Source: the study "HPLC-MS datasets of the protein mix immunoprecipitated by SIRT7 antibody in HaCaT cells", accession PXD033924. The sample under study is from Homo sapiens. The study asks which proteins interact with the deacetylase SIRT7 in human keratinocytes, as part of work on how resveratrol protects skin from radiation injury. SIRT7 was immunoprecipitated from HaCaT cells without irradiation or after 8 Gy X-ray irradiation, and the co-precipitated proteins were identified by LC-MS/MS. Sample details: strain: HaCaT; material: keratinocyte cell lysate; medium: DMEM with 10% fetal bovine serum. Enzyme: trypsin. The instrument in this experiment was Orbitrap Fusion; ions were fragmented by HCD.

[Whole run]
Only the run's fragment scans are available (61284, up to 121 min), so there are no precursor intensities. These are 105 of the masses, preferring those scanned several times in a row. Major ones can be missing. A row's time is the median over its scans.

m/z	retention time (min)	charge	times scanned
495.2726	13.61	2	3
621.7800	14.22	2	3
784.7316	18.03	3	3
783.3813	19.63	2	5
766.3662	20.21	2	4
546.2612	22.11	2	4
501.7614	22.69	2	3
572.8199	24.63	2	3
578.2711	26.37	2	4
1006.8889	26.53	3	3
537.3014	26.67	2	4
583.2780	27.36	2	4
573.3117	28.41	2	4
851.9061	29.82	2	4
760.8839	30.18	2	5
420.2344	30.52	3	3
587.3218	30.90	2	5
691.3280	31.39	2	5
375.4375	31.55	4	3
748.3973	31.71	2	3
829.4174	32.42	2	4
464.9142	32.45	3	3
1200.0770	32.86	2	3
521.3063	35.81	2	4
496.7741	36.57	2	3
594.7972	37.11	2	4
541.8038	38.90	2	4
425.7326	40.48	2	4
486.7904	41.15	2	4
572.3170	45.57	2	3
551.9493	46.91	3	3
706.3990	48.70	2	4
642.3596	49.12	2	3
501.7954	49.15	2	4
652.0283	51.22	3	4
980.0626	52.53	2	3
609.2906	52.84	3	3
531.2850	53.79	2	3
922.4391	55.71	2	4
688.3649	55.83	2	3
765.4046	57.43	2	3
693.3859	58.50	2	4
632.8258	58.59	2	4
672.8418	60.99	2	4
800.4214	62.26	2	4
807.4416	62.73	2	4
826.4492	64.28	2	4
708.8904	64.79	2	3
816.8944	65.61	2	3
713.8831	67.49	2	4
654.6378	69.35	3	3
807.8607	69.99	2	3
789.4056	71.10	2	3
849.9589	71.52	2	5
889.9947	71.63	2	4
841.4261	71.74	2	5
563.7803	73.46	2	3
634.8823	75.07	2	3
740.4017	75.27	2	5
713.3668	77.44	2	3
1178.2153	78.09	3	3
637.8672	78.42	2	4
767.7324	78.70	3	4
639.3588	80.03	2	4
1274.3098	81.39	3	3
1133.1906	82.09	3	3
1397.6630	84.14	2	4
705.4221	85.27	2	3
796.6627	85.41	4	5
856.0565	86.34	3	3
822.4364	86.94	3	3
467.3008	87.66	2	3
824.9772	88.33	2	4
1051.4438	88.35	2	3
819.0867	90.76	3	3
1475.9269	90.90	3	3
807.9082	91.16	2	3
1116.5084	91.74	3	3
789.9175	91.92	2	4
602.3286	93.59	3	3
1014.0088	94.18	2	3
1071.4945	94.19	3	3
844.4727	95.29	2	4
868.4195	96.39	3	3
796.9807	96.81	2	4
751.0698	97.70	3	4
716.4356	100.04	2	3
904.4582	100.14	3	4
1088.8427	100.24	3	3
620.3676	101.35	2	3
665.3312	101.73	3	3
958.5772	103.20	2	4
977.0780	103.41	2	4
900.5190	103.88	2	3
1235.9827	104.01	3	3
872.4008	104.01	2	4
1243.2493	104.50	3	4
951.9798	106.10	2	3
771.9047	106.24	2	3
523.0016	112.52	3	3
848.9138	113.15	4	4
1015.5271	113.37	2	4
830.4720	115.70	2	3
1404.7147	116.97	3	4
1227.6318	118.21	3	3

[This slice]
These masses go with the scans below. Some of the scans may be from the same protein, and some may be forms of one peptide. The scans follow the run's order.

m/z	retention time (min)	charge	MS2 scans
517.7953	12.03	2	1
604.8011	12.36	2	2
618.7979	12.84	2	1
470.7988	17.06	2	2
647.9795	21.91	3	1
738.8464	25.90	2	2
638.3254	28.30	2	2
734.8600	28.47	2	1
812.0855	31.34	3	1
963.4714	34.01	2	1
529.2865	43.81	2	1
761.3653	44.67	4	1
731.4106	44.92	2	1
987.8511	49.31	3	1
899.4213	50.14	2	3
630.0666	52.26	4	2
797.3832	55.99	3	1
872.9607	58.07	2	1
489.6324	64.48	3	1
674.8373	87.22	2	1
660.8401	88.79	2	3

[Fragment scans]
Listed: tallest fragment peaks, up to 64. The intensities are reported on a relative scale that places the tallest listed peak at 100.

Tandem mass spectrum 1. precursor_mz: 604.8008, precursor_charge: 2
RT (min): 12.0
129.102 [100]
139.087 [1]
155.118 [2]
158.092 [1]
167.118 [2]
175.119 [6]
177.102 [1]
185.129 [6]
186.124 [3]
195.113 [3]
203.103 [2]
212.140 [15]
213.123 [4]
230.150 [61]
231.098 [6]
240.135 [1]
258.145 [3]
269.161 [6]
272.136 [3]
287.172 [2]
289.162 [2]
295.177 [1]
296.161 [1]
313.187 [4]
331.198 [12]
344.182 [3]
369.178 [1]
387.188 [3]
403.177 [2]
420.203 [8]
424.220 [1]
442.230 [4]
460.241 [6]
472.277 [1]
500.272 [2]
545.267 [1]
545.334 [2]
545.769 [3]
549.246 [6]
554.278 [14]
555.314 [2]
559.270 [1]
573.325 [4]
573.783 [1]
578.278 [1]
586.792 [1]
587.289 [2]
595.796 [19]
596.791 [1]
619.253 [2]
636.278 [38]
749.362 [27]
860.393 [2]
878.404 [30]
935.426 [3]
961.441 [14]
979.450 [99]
Peptide candidates:
1. TKTEISEMNR (almost certain, 99%)
Protein: Keratin, type II cytoskeletal 8 (KRT8, P05787) (or a close relative)
Ions assigned: 979.450 [y8], 230.150 [b2], 636.278 [y5], 878.404 [y7], 749.362 [y6], 595.796 [precursor-18^2], 212.140 [b2-18], 961.441 [y8-18], 554.278 [y9^2], 331.198 [b3], 420.203 [y3], 175.119 [y1], 549.246 [y4], 231.098 [int. TE], 460.241 [b4], 313.187 [b3-18], 573.325 [b5], 213.123 [b2-17], 442.230 [b4-18], 545.769 [y9-17^2], 272.136 [y2-17], 344.182 [int. TEI], 289.162 [y2], 860.393 [y7-18], 555.314 [b5-18], 403.177 [y3-17], 203.103 [int. TE-28], 619.253 [y5-17], 472.277 [int. KTEI], 545.267 [y9-18^2], 158.092 [y1-17]

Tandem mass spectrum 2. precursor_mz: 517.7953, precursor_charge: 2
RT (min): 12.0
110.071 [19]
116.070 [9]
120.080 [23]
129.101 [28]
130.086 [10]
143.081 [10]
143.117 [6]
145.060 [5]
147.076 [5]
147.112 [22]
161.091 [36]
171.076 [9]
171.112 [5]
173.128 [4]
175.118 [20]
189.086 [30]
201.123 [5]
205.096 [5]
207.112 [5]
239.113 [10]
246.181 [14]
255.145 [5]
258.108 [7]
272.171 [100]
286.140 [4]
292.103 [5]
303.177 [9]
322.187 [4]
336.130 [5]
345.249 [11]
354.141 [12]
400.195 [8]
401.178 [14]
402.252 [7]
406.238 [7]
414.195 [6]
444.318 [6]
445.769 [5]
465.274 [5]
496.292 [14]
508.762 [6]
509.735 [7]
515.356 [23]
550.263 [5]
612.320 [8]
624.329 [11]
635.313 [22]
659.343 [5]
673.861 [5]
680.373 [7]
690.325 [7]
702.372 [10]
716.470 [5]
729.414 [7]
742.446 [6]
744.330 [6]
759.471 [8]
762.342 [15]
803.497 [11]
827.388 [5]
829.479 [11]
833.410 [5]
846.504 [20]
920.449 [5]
Peptide candidates:
1. TSSSR(cit)AVVVK (highly likely, 90%)
Protein: Keratin, type II cytoskeletal 8 (KRT8, P05787) (or a close relative)
Ions assigned: 161.091 [a2], 189.086 [b2], 129.101 [y1-18], 515.356 [y5], 147.112 [y1], 846.504 [y8], 246.181 [y2], 829.479 [y8-17], 345.249 [y3], 130.086 [y1-17], 171.076 [b2-18], 759.471 [y7], 258.108 [b3-18], 444.318 [y4], 742.446 [y7-17]

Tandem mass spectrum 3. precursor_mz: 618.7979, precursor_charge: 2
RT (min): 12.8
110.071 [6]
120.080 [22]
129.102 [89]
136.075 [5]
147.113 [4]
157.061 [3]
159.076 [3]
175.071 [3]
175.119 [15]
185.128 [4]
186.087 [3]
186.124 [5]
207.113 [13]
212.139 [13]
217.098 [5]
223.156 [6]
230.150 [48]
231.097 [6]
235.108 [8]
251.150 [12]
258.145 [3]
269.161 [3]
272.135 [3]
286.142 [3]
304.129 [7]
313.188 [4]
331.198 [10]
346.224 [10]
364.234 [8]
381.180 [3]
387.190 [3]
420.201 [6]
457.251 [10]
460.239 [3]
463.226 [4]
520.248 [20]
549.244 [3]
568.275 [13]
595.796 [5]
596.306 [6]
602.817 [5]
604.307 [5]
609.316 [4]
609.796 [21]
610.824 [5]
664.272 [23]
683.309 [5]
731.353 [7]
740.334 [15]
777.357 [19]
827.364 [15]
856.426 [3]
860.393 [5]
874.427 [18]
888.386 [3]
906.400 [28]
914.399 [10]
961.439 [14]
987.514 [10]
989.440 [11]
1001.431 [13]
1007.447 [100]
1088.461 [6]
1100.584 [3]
Relative to scan 1, the neutral mass is about 27.99 Da heavier. The peaks in common include scan 1's b2, b3, b4, y1, y3 and y4. Shifted by that mass, divided by the ion's charge: that scan's y5 to 664.272, y6 to 777.357, y7 to 906.400, y8 to 1007.447, y9^2 to 568.275.
Peptide candidates:
1. TKTEIS(fo)EMNR (highly likely, 90%)
Protein: Keratin, type II cytoskeletal 8 (KRT8, P05787) (or a close relative)
Ions assigned: 1007.447 [y8], 230.150 [b2], 906.400 [y7], 664.272 [y5], 609.796 [precursor-18^2], 777.357 [y6], 175.119 [y1], 568.275 [y9^2], 212.139 [b2-18], 989.440 [y8-18], 331.198 [b3], 420.201 [y3], 231.097 [int. TE], 313.188 [b3-18], 272.135 [y2-17], 460.239 [b4], 549.244 [y4], 888.386 [y7-18]

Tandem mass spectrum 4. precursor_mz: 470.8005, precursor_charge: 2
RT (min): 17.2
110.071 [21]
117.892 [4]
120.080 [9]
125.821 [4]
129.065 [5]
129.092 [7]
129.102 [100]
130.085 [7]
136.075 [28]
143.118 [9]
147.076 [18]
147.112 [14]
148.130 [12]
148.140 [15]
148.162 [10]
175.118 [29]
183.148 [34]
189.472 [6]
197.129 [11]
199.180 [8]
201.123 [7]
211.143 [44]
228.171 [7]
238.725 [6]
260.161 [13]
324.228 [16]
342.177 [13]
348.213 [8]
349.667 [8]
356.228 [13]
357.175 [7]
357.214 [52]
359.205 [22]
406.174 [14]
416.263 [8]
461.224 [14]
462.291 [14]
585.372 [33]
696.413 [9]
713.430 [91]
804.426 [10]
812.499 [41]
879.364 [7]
Peptide candidates:
1. KVQLLPSR (almost certain, 99%)
Protein: Nuclear envelope pore membrane protein POM 121 (POM121, Q96HA1) (or a close relative)
Ions assigned: 713.430 [y6], 357.214 [y6^2], 211.143 [b2-17], 812.499 [y7], 585.372 [y5], 175.118 [y1], 359.205 [y3], 324.228 [int. LLP], 462.291 [precursor-17^2], 342.177 [y3-17], 356.228 [b3], 696.413 [y6-17], 348.213 [y6-18^2], 228.171 [b2]

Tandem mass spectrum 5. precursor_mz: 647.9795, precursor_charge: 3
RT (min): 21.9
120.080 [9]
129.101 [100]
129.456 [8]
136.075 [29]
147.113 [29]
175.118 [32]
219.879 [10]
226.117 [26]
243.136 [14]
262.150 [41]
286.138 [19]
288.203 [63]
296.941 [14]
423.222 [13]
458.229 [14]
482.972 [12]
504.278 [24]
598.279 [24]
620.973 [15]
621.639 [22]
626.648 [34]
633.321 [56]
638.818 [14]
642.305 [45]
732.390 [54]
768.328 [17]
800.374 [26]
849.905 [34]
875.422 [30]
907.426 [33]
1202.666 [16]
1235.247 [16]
Peptide candidates:
1. KDVDEAYM(ox)NKVELESR (almost certain, 99%)
Protein: Keratin, type II cytoskeletal 8 (KRT8, P05787) (or a close relative)
Ions assigned: 633.321 [y5], 732.390 [y6], 642.305 [precursor-17^3], 262.150 [y2], 626.648 [precursor-64^3], 849.905 [y14^2], 907.426 [y15^2], 175.118 [y1], 875.422 [y15-64^2], 136.075 [immonium Y], 800.374 [y13^2], 226.117 [b2-18], 504.278 [y4], 243.136 [int. EL], 458.229 [b4]

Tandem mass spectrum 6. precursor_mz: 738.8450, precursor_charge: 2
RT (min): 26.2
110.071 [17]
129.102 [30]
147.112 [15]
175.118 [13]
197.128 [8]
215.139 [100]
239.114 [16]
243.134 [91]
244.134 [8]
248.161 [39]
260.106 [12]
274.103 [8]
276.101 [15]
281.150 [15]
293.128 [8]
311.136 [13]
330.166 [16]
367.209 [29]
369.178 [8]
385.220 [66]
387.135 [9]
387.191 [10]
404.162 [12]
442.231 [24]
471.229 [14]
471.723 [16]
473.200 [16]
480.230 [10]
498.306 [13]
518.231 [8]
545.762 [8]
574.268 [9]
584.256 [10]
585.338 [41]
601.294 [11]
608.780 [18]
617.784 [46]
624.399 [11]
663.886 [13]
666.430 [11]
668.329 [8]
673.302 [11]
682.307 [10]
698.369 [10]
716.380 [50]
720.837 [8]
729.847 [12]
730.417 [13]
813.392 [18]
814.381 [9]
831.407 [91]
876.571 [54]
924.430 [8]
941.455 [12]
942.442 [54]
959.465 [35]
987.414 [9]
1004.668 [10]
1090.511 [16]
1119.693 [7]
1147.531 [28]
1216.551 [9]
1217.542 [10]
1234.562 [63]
Peptide candidates:
1. LESGMQN(deam)MSIHTK (almost certain, 99%)
Protein: Keratin, type II cytoskeletal 8 (KRT8, P05787) (or a close relative)
Ions assigned: 215.139 [a2], 831.407 [y7], 243.134 [b2], 385.220 [y3], 1234.562 [y11], 942.442 [y8-17], 716.380 [y6], 617.784 [y11^2], 585.338 [y5], 248.161 [y2], 959.465 [y8], 129.102 [y1-18], 367.209 [y3-18], 1147.531 [y10], 608.780 [y11-18^2], 813.392 [y7-18], 110.071 [immonium H], 330.166 [b3], 471.723 [y8-17^2], 239.114 [int. HT], 1090.511 [y9], 276.101 [int. SGM], 147.112 [y1], 471.229 [y8-18^2], 498.306 [y4], 941.455 [y8-18], 260.106 [int. MQ], 729.847 [precursor-18^2], 404.162 [int. SGMQ], 673.302 [y12-18^2], 480.230 [y8^2], 698.369 [y6-18], 1217.542 [y11-17], 682.307 [y12^2], 387.191 [b4], 814.381 [y7-17], 1216.551 [y11-18], 574.268 [y10^2], 545.762 [y9^2], 274.103 [int. ESG], 518.231 [b5], 369.178 [b4-18]

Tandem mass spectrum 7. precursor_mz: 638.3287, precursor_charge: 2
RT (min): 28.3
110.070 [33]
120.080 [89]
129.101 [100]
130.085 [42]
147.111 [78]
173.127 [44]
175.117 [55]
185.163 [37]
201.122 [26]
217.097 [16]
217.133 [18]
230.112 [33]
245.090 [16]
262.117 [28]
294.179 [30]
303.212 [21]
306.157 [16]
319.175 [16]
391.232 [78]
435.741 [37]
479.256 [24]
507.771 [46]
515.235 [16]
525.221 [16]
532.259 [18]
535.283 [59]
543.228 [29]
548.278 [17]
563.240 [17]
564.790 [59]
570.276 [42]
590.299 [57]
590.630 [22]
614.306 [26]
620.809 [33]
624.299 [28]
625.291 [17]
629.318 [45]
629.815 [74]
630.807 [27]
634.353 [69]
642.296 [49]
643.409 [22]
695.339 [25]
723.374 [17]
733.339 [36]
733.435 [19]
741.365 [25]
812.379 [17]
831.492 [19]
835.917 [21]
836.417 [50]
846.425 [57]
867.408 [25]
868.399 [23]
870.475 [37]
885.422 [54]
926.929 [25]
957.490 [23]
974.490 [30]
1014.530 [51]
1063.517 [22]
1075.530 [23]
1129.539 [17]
Peptide candidates:
1. FNGSHVVGSPFK (almost certain, 99%)
Protein: Filamin-B (FLNB, O75369)
Ions assigned: 129.101 [y1-18], 120.080 [immonium F], 391.232 [y3], 147.111 [y1], 629.815 [precursor-17^2], 634.353 [y6], 564.790 [y11^2], 535.283 [y5], 885.422 [b9], 1014.530 [y10], 642.296 [b6], 507.771 [y10^2], 629.318 [precursor-18^2], 130.085 [y1-17], 870.475 [y8], 435.741 [y8^2], 110.070 [immonium H], 294.179 [y2], 543.228 [b5], 262.117 [b2], 614.306 [a6], 741.365 [b7], 867.408 [b9-18], 479.256 [y9^2], 868.399 [b9-17], 1129.539 [b11], 515.235 [a5], 525.221 [b5-18], 245.090 [b2-17]

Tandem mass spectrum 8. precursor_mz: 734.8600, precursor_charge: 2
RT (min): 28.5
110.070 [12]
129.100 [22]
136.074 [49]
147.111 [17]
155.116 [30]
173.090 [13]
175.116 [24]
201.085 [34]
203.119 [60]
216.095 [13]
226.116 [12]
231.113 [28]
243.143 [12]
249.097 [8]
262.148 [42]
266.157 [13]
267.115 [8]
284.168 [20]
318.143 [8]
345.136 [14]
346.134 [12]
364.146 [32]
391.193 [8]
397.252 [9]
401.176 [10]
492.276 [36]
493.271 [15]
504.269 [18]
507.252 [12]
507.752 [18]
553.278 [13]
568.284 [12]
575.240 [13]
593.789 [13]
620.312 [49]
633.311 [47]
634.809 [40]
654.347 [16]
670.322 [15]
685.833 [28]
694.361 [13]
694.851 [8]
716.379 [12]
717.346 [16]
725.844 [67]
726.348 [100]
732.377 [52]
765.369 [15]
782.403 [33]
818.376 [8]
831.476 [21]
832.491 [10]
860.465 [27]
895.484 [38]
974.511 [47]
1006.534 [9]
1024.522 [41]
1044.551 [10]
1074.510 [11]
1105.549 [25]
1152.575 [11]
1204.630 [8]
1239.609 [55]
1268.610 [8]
Compared with scan 5, this peptide measures about 473.21 Da lighter. Recurring here: scan 5's y1, y2, y4, y5 and y6.
Peptide candidates:
1. EAYMNKVELESR (almost certain, 99%)
Protein: Keratin, type II cytoskeletal 8 (KRT8, P05787) (or a close relative)
Ions assigned: 726.348 [precursor-18^2 isotope], 725.844 [precursor-18^2], 732.377 [y6], 136.074 [immonium Y], 633.311 [y5], 974.511 [y8], 262.148 [y2], 634.809 [y10^2], 201.085 [b2], 364.146 [b3], 860.465 [y7], 1105.549 [y9], 175.116 [y1], 504.269 [y4], 670.322 [y11^2], 173.090 [a2], 553.278 [y9^2], 346.134 [b3-18], 243.143 [int. NK], 818.376 [b7-18], 1268.610 [y10]

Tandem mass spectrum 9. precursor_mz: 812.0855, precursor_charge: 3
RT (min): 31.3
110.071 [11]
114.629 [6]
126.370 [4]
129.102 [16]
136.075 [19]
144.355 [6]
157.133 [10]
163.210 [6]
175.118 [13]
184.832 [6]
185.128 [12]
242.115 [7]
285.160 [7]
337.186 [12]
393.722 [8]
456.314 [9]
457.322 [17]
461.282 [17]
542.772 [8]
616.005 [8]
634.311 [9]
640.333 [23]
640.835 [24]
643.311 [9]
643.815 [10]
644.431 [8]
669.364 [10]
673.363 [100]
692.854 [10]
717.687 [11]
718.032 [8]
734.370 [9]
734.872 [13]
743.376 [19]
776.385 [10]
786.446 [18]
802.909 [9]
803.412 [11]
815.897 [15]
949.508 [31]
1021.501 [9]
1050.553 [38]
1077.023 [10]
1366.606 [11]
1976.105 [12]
Peptide candidates:
1. AIVHDNKDGTYAVTYIPDKTGR (highly likely, 90%)
Protein: Filamin-B (FLNB, O75369)
Ions assigned: 673.363 [y6], 1050.553 [y9], 949.508 [y8], 743.376 [b14^2], 136.075 [immonium Y], 786.446 [y7], 461.282 [y4], 815.897 [b15-18^2], 734.872 [b14-18^2 isotope], 175.118 [y1], 185.128 [b2], 337.186 [y6^2], 717.687 [y19^3], 110.071 [immonium H], 157.133 [a2], 643.815 [b12^2 isotope], 734.370 [b14-18^2], 634.311 [b12-18^2], 643.311 [b12^2], 393.722 [y7^2]

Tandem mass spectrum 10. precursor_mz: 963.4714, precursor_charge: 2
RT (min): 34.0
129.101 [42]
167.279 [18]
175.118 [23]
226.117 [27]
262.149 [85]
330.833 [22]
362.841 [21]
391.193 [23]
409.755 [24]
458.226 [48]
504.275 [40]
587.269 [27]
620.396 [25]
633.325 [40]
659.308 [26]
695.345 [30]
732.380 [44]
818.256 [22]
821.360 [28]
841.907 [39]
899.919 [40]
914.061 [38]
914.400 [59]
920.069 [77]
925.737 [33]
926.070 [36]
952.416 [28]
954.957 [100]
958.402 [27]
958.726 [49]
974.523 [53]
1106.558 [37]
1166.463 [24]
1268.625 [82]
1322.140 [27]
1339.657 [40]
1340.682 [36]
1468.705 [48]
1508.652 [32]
Against scan 5, the neutral mass is about 15.99 Da lighter. Shared peaks include that scan's b4, y1, y2, y4, y5 and y6. Moved by the same mass, divided by the ion's charge: that scan's y14^2 to 841.907.
Peptide candidates:
1. KDVDEAYMNKVELESR (almost certain, 99%)
Protein: Keratin, type II cytoskeletal 8 (KRT8, P05787) (or a close relative)
Ions assigned: 954.957 [precursor-17^2], 262.149 [y2], 1268.625 [y10], 974.523 [y8], 458.226 [b4], 1468.705 [y12], 732.380 [y6], 504.275 [y4], 1339.657 [y11], 633.325 [y5], 841.907 [y14^2], 952.416 [b8], 821.360 [b7], 226.117 [b2-18], 587.269 [b5], 175.118 [y1], 391.193 [y3]

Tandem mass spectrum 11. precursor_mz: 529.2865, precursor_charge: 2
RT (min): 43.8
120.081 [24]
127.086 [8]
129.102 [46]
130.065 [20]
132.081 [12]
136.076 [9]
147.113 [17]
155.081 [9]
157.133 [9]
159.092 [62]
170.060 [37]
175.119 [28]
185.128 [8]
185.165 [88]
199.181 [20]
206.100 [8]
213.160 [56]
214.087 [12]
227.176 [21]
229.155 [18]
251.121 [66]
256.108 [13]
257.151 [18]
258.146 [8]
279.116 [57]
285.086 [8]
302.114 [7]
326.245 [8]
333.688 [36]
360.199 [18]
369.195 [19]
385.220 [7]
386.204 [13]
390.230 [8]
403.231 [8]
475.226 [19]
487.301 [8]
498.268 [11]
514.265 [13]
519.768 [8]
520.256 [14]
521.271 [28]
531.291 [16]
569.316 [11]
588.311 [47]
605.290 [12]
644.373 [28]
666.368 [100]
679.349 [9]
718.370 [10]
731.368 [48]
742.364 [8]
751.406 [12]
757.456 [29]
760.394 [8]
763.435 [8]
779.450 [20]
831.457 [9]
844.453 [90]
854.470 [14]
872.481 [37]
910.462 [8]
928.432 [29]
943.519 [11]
Peptide candidates:
1. MFLPSLGHR (almost certain, 99%)
Protein: Exosome complex component 10 (EXOSC10, Q01780)
Ions assigned: 666.368 [y6], 251.121 [a2], 279.116 [b2], 333.688 [y6^2], 175.119 [y1], 120.081 [immonium F], 779.450 [y7], 369.195 [y3], 569.316 [y5], 258.146 [int. SLG], 390.230 [y7^2]

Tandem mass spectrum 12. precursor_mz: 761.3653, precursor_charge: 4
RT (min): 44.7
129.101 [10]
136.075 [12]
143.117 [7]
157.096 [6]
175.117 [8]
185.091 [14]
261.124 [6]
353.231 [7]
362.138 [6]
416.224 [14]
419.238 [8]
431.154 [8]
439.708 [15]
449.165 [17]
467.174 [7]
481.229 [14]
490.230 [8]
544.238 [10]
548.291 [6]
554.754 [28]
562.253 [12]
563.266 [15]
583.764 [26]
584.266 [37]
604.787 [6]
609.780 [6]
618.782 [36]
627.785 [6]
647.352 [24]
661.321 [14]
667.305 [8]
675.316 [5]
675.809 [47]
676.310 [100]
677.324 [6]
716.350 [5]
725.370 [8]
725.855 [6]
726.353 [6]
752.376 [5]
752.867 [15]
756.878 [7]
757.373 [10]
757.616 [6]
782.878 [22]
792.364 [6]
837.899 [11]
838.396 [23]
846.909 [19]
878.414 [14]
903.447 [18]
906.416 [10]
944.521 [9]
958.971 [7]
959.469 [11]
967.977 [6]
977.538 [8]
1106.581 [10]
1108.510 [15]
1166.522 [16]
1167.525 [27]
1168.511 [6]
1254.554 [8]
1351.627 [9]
Peptide candidates:
1. RPVHGESDTEQLQDDDIETTKVEMLR picked at isotope +1 (highly likely, 85%)
2. something unlisted (less likely, 15%)
Protein: Nuclear pore complex protein Nup85 (NUP85, Q9BW27)
Ions assigned: 618.782 [b11^2], 554.754 [b10^2], 647.352 [y5], 838.396 [y14-17^2], 782.878 [y13^2], 846.909 [y14^2], 903.447 [y15^2], 439.708 [b8^2], 1108.510 [b10], 481.229 [b9-18^2], 878.414 [b8], 837.899 [y14-18^2], 959.469 [y16-17^2 isotope], 1106.581 [y9], 419.238 [y3], 175.117 [y1], 490.230 [b9^2], 977.538 [y8], 725.370 [y12^2], 958.971 [y16-17^2], 353.231 [b3], 609.780 [b11-18^2], 548.291 [y4], 716.350 [y12-18^2], 675.316 [b12^2]

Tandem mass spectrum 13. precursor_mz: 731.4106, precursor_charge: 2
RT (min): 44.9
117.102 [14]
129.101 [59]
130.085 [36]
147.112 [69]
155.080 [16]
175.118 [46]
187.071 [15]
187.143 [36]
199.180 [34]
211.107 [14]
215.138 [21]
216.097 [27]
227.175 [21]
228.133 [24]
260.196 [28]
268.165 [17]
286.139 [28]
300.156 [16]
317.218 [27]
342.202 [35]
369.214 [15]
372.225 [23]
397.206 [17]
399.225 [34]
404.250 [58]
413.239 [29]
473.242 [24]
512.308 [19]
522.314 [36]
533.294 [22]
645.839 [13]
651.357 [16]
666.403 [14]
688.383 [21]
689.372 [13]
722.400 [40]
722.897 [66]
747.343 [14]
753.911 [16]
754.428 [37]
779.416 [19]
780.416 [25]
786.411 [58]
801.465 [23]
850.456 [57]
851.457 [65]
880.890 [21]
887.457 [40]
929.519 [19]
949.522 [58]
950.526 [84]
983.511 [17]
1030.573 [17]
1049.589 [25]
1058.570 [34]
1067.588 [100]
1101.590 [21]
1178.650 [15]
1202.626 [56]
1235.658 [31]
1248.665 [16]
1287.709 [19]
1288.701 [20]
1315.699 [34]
Peptide candidates:
1. RLTVMSLQESGLK (almost certain, 99%)
Protein: Filamin-B (FLNB, O75369)
Ions assigned: 147.112 [y1], 722.897 [precursor-17^2], 129.101 [y1-18], 404.250 [y4], 1202.626 [b11], 722.400 [precursor-18^2], 130.085 [y1-17], 1058.570 [b9], 1315.699 [b12], 260.196 [y2], 317.218 [y3], 801.465 [b7], 533.294 [y5], 688.383 [b6], 1288.701 [y12-17], 929.519 [b8], 1287.709 [y12-18], 1030.573 [a9]

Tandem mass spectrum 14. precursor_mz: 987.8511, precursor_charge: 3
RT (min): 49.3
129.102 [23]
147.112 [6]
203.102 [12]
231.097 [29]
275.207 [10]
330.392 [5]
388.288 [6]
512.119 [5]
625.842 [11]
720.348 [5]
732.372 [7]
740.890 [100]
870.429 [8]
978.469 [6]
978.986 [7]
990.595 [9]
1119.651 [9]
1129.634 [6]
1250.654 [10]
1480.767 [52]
Peptide candidates: no reliable match

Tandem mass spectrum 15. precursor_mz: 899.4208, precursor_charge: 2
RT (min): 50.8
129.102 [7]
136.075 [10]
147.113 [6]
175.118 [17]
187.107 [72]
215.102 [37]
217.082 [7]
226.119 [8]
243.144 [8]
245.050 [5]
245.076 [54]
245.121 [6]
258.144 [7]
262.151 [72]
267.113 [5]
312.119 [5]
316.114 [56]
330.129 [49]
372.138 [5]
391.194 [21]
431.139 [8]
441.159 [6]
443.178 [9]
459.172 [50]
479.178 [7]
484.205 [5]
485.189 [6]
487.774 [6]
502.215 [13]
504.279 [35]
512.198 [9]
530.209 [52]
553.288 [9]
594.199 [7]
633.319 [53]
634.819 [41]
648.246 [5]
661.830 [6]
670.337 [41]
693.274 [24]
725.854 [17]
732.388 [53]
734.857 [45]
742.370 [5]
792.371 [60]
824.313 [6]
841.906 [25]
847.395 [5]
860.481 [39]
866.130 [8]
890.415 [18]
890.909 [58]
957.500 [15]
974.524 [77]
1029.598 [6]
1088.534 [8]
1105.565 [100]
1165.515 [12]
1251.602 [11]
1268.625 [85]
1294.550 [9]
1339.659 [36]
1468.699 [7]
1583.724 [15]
Against scan 10, the neutral mass is about 128.10 Da lighter. The peaks in common include scan 10's y4, y5, y6, y8, y10, y11, y12 and y14^2. Moved by the same mass: that scan's b4 to 330.129 (b3 here), b5 to 459.172 (b4 here), b7 to 693.274 (b6 here), b8 to 824.313 (b7 here).
Peptide candidates:
1. DVDEAYMNKVELESR (almost certain, 99%)
Protein: Keratin, type II cytoskeletal 8 (KRT8, P05787) (or a close relative)
Ions assigned: 1105.565 [y9], 1268.625 [y10], 974.524 [y8], 187.107 [a2], 262.151 [y2], 792.371 [y13^2], 890.909 [precursor-17^2], 316.114 [int. DEA], 245.076 [int. DE], 732.388 [y6], 633.319 [y5], 530.209 [b5], 459.172 [b4], 330.129 [b3], 734.857 [y12^2], 670.337 [y11^2], 634.819 [y10^2], 860.481 [y7], 215.102 [b2], 1339.659 [y11], 504.279 [y4], 841.906 [y14^2], 693.274 [b6], 391.194 [y3], 890.415 [precursor-18^2], 175.118 [y1], 725.854 [y12-18^2], 957.500 [y8-17], 1583.724 [y13], 502.215 [a5], 1165.515 [b10], 1251.602 [y10-17], 136.075 [immonium Y], 512.198 [b5-18], 1294.550 [b11], 553.288 [y9^2], 1088.534 [y9-17], 243.144 [int. NK], 217.082 [int. ES], 1468.699 [y12], 479.178 [int. DEAY], 245.121 [y2-17], 824.313 [b7], 441.159 [b4-18], 661.830 [y11-17^2], 312.119 [b3-18]

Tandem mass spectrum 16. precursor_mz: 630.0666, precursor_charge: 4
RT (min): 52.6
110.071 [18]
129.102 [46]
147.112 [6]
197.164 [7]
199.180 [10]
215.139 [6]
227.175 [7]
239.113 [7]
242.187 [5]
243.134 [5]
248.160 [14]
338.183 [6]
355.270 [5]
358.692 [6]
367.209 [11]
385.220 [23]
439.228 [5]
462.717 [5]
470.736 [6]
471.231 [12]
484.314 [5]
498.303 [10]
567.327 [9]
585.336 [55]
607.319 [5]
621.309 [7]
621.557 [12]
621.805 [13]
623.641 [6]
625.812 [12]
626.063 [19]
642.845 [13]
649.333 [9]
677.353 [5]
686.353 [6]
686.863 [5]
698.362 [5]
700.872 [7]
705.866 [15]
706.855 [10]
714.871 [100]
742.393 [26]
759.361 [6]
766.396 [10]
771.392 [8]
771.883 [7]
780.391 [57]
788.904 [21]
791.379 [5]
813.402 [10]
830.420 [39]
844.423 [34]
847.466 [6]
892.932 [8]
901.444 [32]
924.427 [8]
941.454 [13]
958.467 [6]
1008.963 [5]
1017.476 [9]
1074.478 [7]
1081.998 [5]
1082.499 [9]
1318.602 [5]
Against scan 6, this peptide measures about 1040.56 Da heavier. Recurring here: that scan's y1, y2, y3, y4 and y5.
Peptide candidates:
1. KLLEGEESRLESGMQNMSIHTK (almost certain, 99%)
Protein: Keratin, type II cytoskeletal 8 (KRT8, P05787) (or a close relative)
Ions assigned: 714.871 [b13^2], 780.391 [b14^2], 585.336 [y5], 129.102 [y1-18], 830.420 [y7], 844.423 [b15^2], 901.444 [b16^2], 385.220 [y3], 626.063 [precursor-17^4 isotope], 110.071 [immonium H], 705.866 [b13-18^2], 248.160 [y2], 642.845 [b11^2], 941.454 [y8-17], 625.812 [precursor-17^4], 471.231 [y8-17^2], 367.209 [y3-18], 498.303 [y4], 813.402 [y7-17], 199.180 [int. LL-28], 1017.476 [y18^2], 1082.499 [y19^2 isotope], 567.327 [y5-18], 771.392 [b14-18^2], 892.932 [b16-17^2], 771.883 [b14-17^2], 227.175 [int. LL], 239.113 [int. HT], 686.353 [b12^2], 338.183 [int. SIH], 358.692 [y6^2], 759.361 [y20^3], 215.139 [int. LE-28], 147.112 [y1], 470.736 [y8-18^2], 677.353 [b12-18^2], 242.187 [b2], 243.134 [int. LE], 1081.998 [y19^2], 1008.963 [y18-17^2], 484.314 [b4], 439.228 [int. SIHT], 698.362 [y6-18], 355.270 [b3]

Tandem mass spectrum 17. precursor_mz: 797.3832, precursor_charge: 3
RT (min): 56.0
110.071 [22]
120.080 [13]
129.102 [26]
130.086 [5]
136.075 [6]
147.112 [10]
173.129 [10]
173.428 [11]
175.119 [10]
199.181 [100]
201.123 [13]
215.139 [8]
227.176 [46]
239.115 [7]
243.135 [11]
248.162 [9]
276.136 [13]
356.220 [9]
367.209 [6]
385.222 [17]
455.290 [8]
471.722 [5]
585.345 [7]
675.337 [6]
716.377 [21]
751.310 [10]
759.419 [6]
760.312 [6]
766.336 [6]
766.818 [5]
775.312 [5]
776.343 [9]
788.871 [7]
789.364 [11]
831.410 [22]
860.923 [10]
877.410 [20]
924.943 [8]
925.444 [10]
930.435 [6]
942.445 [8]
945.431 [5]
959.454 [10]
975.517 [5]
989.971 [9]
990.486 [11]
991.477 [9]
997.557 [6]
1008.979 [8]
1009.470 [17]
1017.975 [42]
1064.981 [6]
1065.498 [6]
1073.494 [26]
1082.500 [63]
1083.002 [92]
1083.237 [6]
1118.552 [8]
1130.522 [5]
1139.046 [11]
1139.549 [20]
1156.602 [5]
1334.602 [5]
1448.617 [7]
Against scan 6, the neutral mass is about 913.45 Da heavier. The peaks in common include scan 6's y1, y2, y3, y5, y6, y7 and y8. Shifted by that mass, divided by the ion's charge: that scan's b2 to 1156.602 (b10 here), y12^2 to 1139.046 (y20^2 here).
Peptide candidates:
1. LLEGEESRLESGMQN(deam)MSIHTK (almost certain, 99%)
Protein: Keratin, type II cytoskeletal 8 (KRT8, P05787) (or a close relative)
Ions assigned: 199.181 [a2], 1083.002 [y19^2 isotope], 1082.500 [y19^2], 227.176 [b2], 1017.975 [y18^2], 129.102 [y1-18], 1073.494 [y9-17], 110.071 [immonium H], 831.410 [y7], 716.377 [y6], 1139.549 [b10-17], 1009.470 [y18-17^2], 385.222 [y3], 201.123 [int. SI], 243.135 [int. LE], 1139.046 [y20^2], 147.112 [y1], 925.444 [y16^2 isotope], 173.129 [int. SI-28], 959.454 [y8], 356.220 [b3], 248.162 [y2], 924.943 [y16^2], 1008.979 [y18-18^2], 215.139 [int. LE-28], 942.445 [y8-17], 585.345 [y5], 239.115 [int. HT], 367.209 [y3-18], 1130.522 [y20-17^2], 130.086 [y1-17], 471.722 [y8-17^2], 1156.602 [b10]

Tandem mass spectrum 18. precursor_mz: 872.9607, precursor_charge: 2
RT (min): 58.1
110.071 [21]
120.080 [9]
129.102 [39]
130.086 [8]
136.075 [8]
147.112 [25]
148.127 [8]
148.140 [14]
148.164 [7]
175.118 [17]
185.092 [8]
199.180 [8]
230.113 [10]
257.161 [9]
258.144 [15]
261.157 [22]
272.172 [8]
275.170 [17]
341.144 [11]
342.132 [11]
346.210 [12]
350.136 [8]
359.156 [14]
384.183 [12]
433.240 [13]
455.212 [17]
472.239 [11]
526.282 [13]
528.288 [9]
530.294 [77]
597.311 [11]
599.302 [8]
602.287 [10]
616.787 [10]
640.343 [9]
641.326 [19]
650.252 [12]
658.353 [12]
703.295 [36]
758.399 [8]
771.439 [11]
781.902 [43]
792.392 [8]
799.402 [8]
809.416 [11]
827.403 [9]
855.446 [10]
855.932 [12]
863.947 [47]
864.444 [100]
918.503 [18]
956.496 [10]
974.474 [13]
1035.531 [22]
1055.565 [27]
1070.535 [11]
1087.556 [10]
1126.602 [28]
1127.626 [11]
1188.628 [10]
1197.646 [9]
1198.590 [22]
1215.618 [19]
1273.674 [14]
Peptide candidates:
1. QTELFAHFIQPSAQK (highly likely, 90%)
Protein: SWI/SNF-related matrix-associated actin-dependent regulator of chromatin subfamily A member 1 (SMARCA1, P28370)
Ions assigned: 864.444 [precursor-17^2], 530.294 [y5], 863.947 [precursor-18^2], 129.102 [y1-18], 1126.602 [y10], 1055.565 [y9], 147.112 [y1], 1198.590 [b10-17], 110.071 [immonium H], 1215.618 [b10], 641.326 [y6-17], 918.503 [y8], 455.212 [b4-17], 275.170 [y2], 258.144 [y2-17], 1273.674 [y11], 359.156 [b3], 974.474 [b8], 433.240 [y4], 658.353 [y6], 346.210 [y3], 1070.535 [b9-17], 472.239 [b4], 342.132 [b3-17], 341.144 [b3-18], 771.439 [y7], 602.287 [b5-17], 1087.556 [b9], 230.113 [b2], 827.403 [b7], 257.161 [y2-18], 120.080 [immonium F], 640.343 [y6-18], 528.288 [y9^2], 130.086 [y1-17], 599.302 [b10-18^2], 185.092 [int. PS], 758.399 [y13^2]

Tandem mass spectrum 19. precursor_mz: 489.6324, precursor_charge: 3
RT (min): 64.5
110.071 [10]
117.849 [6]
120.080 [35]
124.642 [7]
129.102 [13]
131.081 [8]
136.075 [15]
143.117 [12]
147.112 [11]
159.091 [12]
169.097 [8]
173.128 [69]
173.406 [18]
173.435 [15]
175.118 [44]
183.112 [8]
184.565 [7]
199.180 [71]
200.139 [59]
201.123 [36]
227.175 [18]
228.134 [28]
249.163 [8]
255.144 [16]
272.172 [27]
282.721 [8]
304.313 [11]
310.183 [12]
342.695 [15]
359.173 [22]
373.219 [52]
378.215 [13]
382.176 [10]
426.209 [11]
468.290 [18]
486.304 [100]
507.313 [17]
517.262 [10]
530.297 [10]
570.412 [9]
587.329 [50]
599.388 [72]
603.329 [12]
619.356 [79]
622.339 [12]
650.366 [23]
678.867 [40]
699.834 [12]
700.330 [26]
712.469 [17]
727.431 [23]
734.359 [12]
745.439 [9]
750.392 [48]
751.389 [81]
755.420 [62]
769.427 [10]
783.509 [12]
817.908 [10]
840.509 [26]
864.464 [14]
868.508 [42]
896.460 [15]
Peptide candidates:
1. RPYLGPALLLTPR (almost certain, 99%)
Protein: Retinoic acid-induced protein 1 (RAI1, Q7Z5J4)
Ions assigned: 486.304 [y4], 599.388 [y5], 755.420 [b7], 373.219 [y3], 587.329 [b5], 175.118 [y1], 868.508 [b8], 272.172 [y2], 840.509 [a8], 468.290 [y4-18], 712.469 [y6], 255.144 [y2-17], 342.695 [b6^2], 136.075 [immonium Y], 378.215 [b7^2], 783.509 [y7]

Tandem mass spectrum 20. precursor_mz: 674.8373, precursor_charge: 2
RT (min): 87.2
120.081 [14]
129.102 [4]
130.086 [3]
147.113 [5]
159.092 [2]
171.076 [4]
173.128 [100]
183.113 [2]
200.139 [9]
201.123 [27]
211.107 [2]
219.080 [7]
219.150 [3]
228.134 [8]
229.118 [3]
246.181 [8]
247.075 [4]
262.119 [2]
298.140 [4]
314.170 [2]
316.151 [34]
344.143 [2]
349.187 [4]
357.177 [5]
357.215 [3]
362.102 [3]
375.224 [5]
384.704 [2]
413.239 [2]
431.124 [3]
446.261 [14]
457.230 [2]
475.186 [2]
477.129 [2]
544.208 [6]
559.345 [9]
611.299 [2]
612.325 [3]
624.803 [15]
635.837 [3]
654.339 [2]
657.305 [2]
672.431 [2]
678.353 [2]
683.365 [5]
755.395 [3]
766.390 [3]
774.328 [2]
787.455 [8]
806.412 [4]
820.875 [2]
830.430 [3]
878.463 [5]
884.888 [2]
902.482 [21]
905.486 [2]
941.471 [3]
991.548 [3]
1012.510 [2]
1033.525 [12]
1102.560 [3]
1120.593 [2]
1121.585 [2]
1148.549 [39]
Peptide candidates:
1. SLDMDS(fo)IIAEVK (highly likely, 90%)
Protein: Keratin, type II cytoskeletal 8 (KRT8, P05787) (or a close relative)
Ions assigned: 173.128 [a2], 1148.549 [y10], 316.151 [b3], 201.123 [b2], 902.482 [y8], 446.261 [y4], 1033.525 [y9], 559.345 [y5], 787.455 [y7], 246.181 [y2], 219.080 [int. DM-28], 544.208 [b5-18], 147.113 [y1], 375.224 [y3], 298.140 [b3-18], 247.075 [int. DM], 129.102 [y1-18], 229.118 [int. LD], 357.215 [y3-18], 362.102 [int. DMD], 130.086 [y1-17], 183.113 [b2-18], 672.431 [y6], 314.170 [int. IAE], 457.230 [int. DS(fo)II], 477.129 [int. DMDS(fo)], 344.143 [int. DS(fo)I], 475.186 [int. LDMD], 413.239 [int. S(fo)IIA]

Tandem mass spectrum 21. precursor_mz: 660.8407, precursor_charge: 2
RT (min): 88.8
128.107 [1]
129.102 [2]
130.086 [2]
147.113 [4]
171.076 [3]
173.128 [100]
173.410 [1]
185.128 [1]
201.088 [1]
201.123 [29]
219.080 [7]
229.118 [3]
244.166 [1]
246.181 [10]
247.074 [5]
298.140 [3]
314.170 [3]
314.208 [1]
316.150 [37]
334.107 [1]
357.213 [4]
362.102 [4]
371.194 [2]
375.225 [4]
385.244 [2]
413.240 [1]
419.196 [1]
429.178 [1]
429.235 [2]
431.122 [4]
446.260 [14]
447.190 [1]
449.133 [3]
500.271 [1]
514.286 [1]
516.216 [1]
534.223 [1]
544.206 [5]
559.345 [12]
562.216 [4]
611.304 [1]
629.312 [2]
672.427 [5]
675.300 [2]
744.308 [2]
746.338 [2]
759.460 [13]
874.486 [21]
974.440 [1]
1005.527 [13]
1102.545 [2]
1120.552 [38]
Relative to scan 20, this peptide measures about 27.99 Da lighter. The peaks in common include scan 20's b2, b3, y1, y2, y3, y4, y5 and y6. Shifted by that mass: scan 20's y7 to 759.460, y8 to 874.486, y9 to 1005.527, y10 to 1120.552.
Peptide candidates:
1. SLDMDSIIAEVK (almost certain, 99%)
Protein: Keratin, type II cytoskeletal 8 (KRT8, P05787) (or a close relative)
Ions assigned: 173.128 [a2], 1120.552 [y10], 316.150 [b3], 201.123 [b2], 874.486 [y8], 446.260 [y4], 759.460 [y7], 1005.527 [y9], 559.345 [y5], 246.181 [y2], 219.080 [int. DM-28], 672.427 [y6], 544.206 [b5-18], 247.074 [int. DM], 562.216 [b5], 147.113 [y1], 375.225 [y3], 362.102 [int. DMD], 357.213 [y3-18], 229.118 [int. LD], 449.133 [int. DMDS], 314.170 [int. IAE], 298.140 [b3-18], 1102.545 [y10-18], 429.235 [y4-17], 130.086 [y1-17], 129.102 [y1-18], 385.244 [int. SIIA], 201.088 [int. AE], 413.240 [int. IAEV], 334.107 [int. MDS], 185.128 [int. IA], 314.208 [int. SII], 429.178 [b4-18], 447.190 [b4], 534.223 [a5], 419.196 [a4]

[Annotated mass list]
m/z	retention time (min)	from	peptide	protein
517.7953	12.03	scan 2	TSSSR(cit)AVVVK	KRT8 (or a close relative)
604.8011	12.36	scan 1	TKTEISEMNR	KRT8 (or a close relative)
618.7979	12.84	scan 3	TKTEIS(fo)EMNR	KRT8 (or a close relative)
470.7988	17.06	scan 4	KVQLLPSR	POM121 (or a close relative)
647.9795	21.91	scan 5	KDVDEAYM(ox)NKVELESR	KRT8 (or a close relative)
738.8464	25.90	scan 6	LESGMQN(deam)MSIHTK	KRT8 (or a close relative)
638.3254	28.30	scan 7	FNGSHVVGSPFK	FLNB
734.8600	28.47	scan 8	EAYMNKVELESR	KRT8 (or a close relative)
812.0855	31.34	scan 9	AIVHDNKDGTYAVTYIPDKTGR	FLNB
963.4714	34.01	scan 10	KDVDEAYMNKVELESR	KRT8 (or a close relative)
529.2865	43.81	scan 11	MFLPSLGHR	EXOSC10
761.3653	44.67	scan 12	RPVHGESDTEQLQDDDIETTKVEMLR picked at isotope +1	NUP85
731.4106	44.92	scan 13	RLTVMSLQESGLK	FLNB
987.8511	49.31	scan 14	unknown	-
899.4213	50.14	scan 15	DVDEAYMNKVELESR	KRT8 (or a close relative)
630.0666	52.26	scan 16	KLLEGEESRLESGMQNMSIHTK	KRT8 (or a close relative)
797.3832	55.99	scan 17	LLEGEESRLESGMQN(deam)MSIHTK	KRT8 (or a close relative)
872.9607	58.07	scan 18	QTELFAHFIQPSAQK	SMARCA1
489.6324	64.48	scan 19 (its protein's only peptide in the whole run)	RPYLGPALLLTPR	RAI1 (rests on one peptide)
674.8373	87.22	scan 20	SLDMDS(fo)IIAEVK	KRT8 (or a close relative)
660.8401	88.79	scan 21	SLDMDSIIAEVK	KRT8 (or a close relative)

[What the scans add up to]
- Scans 1, 2, 3, 5, 6, 8, 10, 15, 16, 17, 20 and 21: 9 peptides of Keratin, type II cytoskeletal 8 (KRT8, P05787). These scans cover residues 198-213, 253-264, 303-312, 393-414 and 455-464 of its 483 residues.
- Scans 7, 9 and 13: 3 peptides of Filamin-B (FLNB, O75369). These scans cover residues 1566-1587, 2289-2301 and 2361-2372 of its 2602 residues.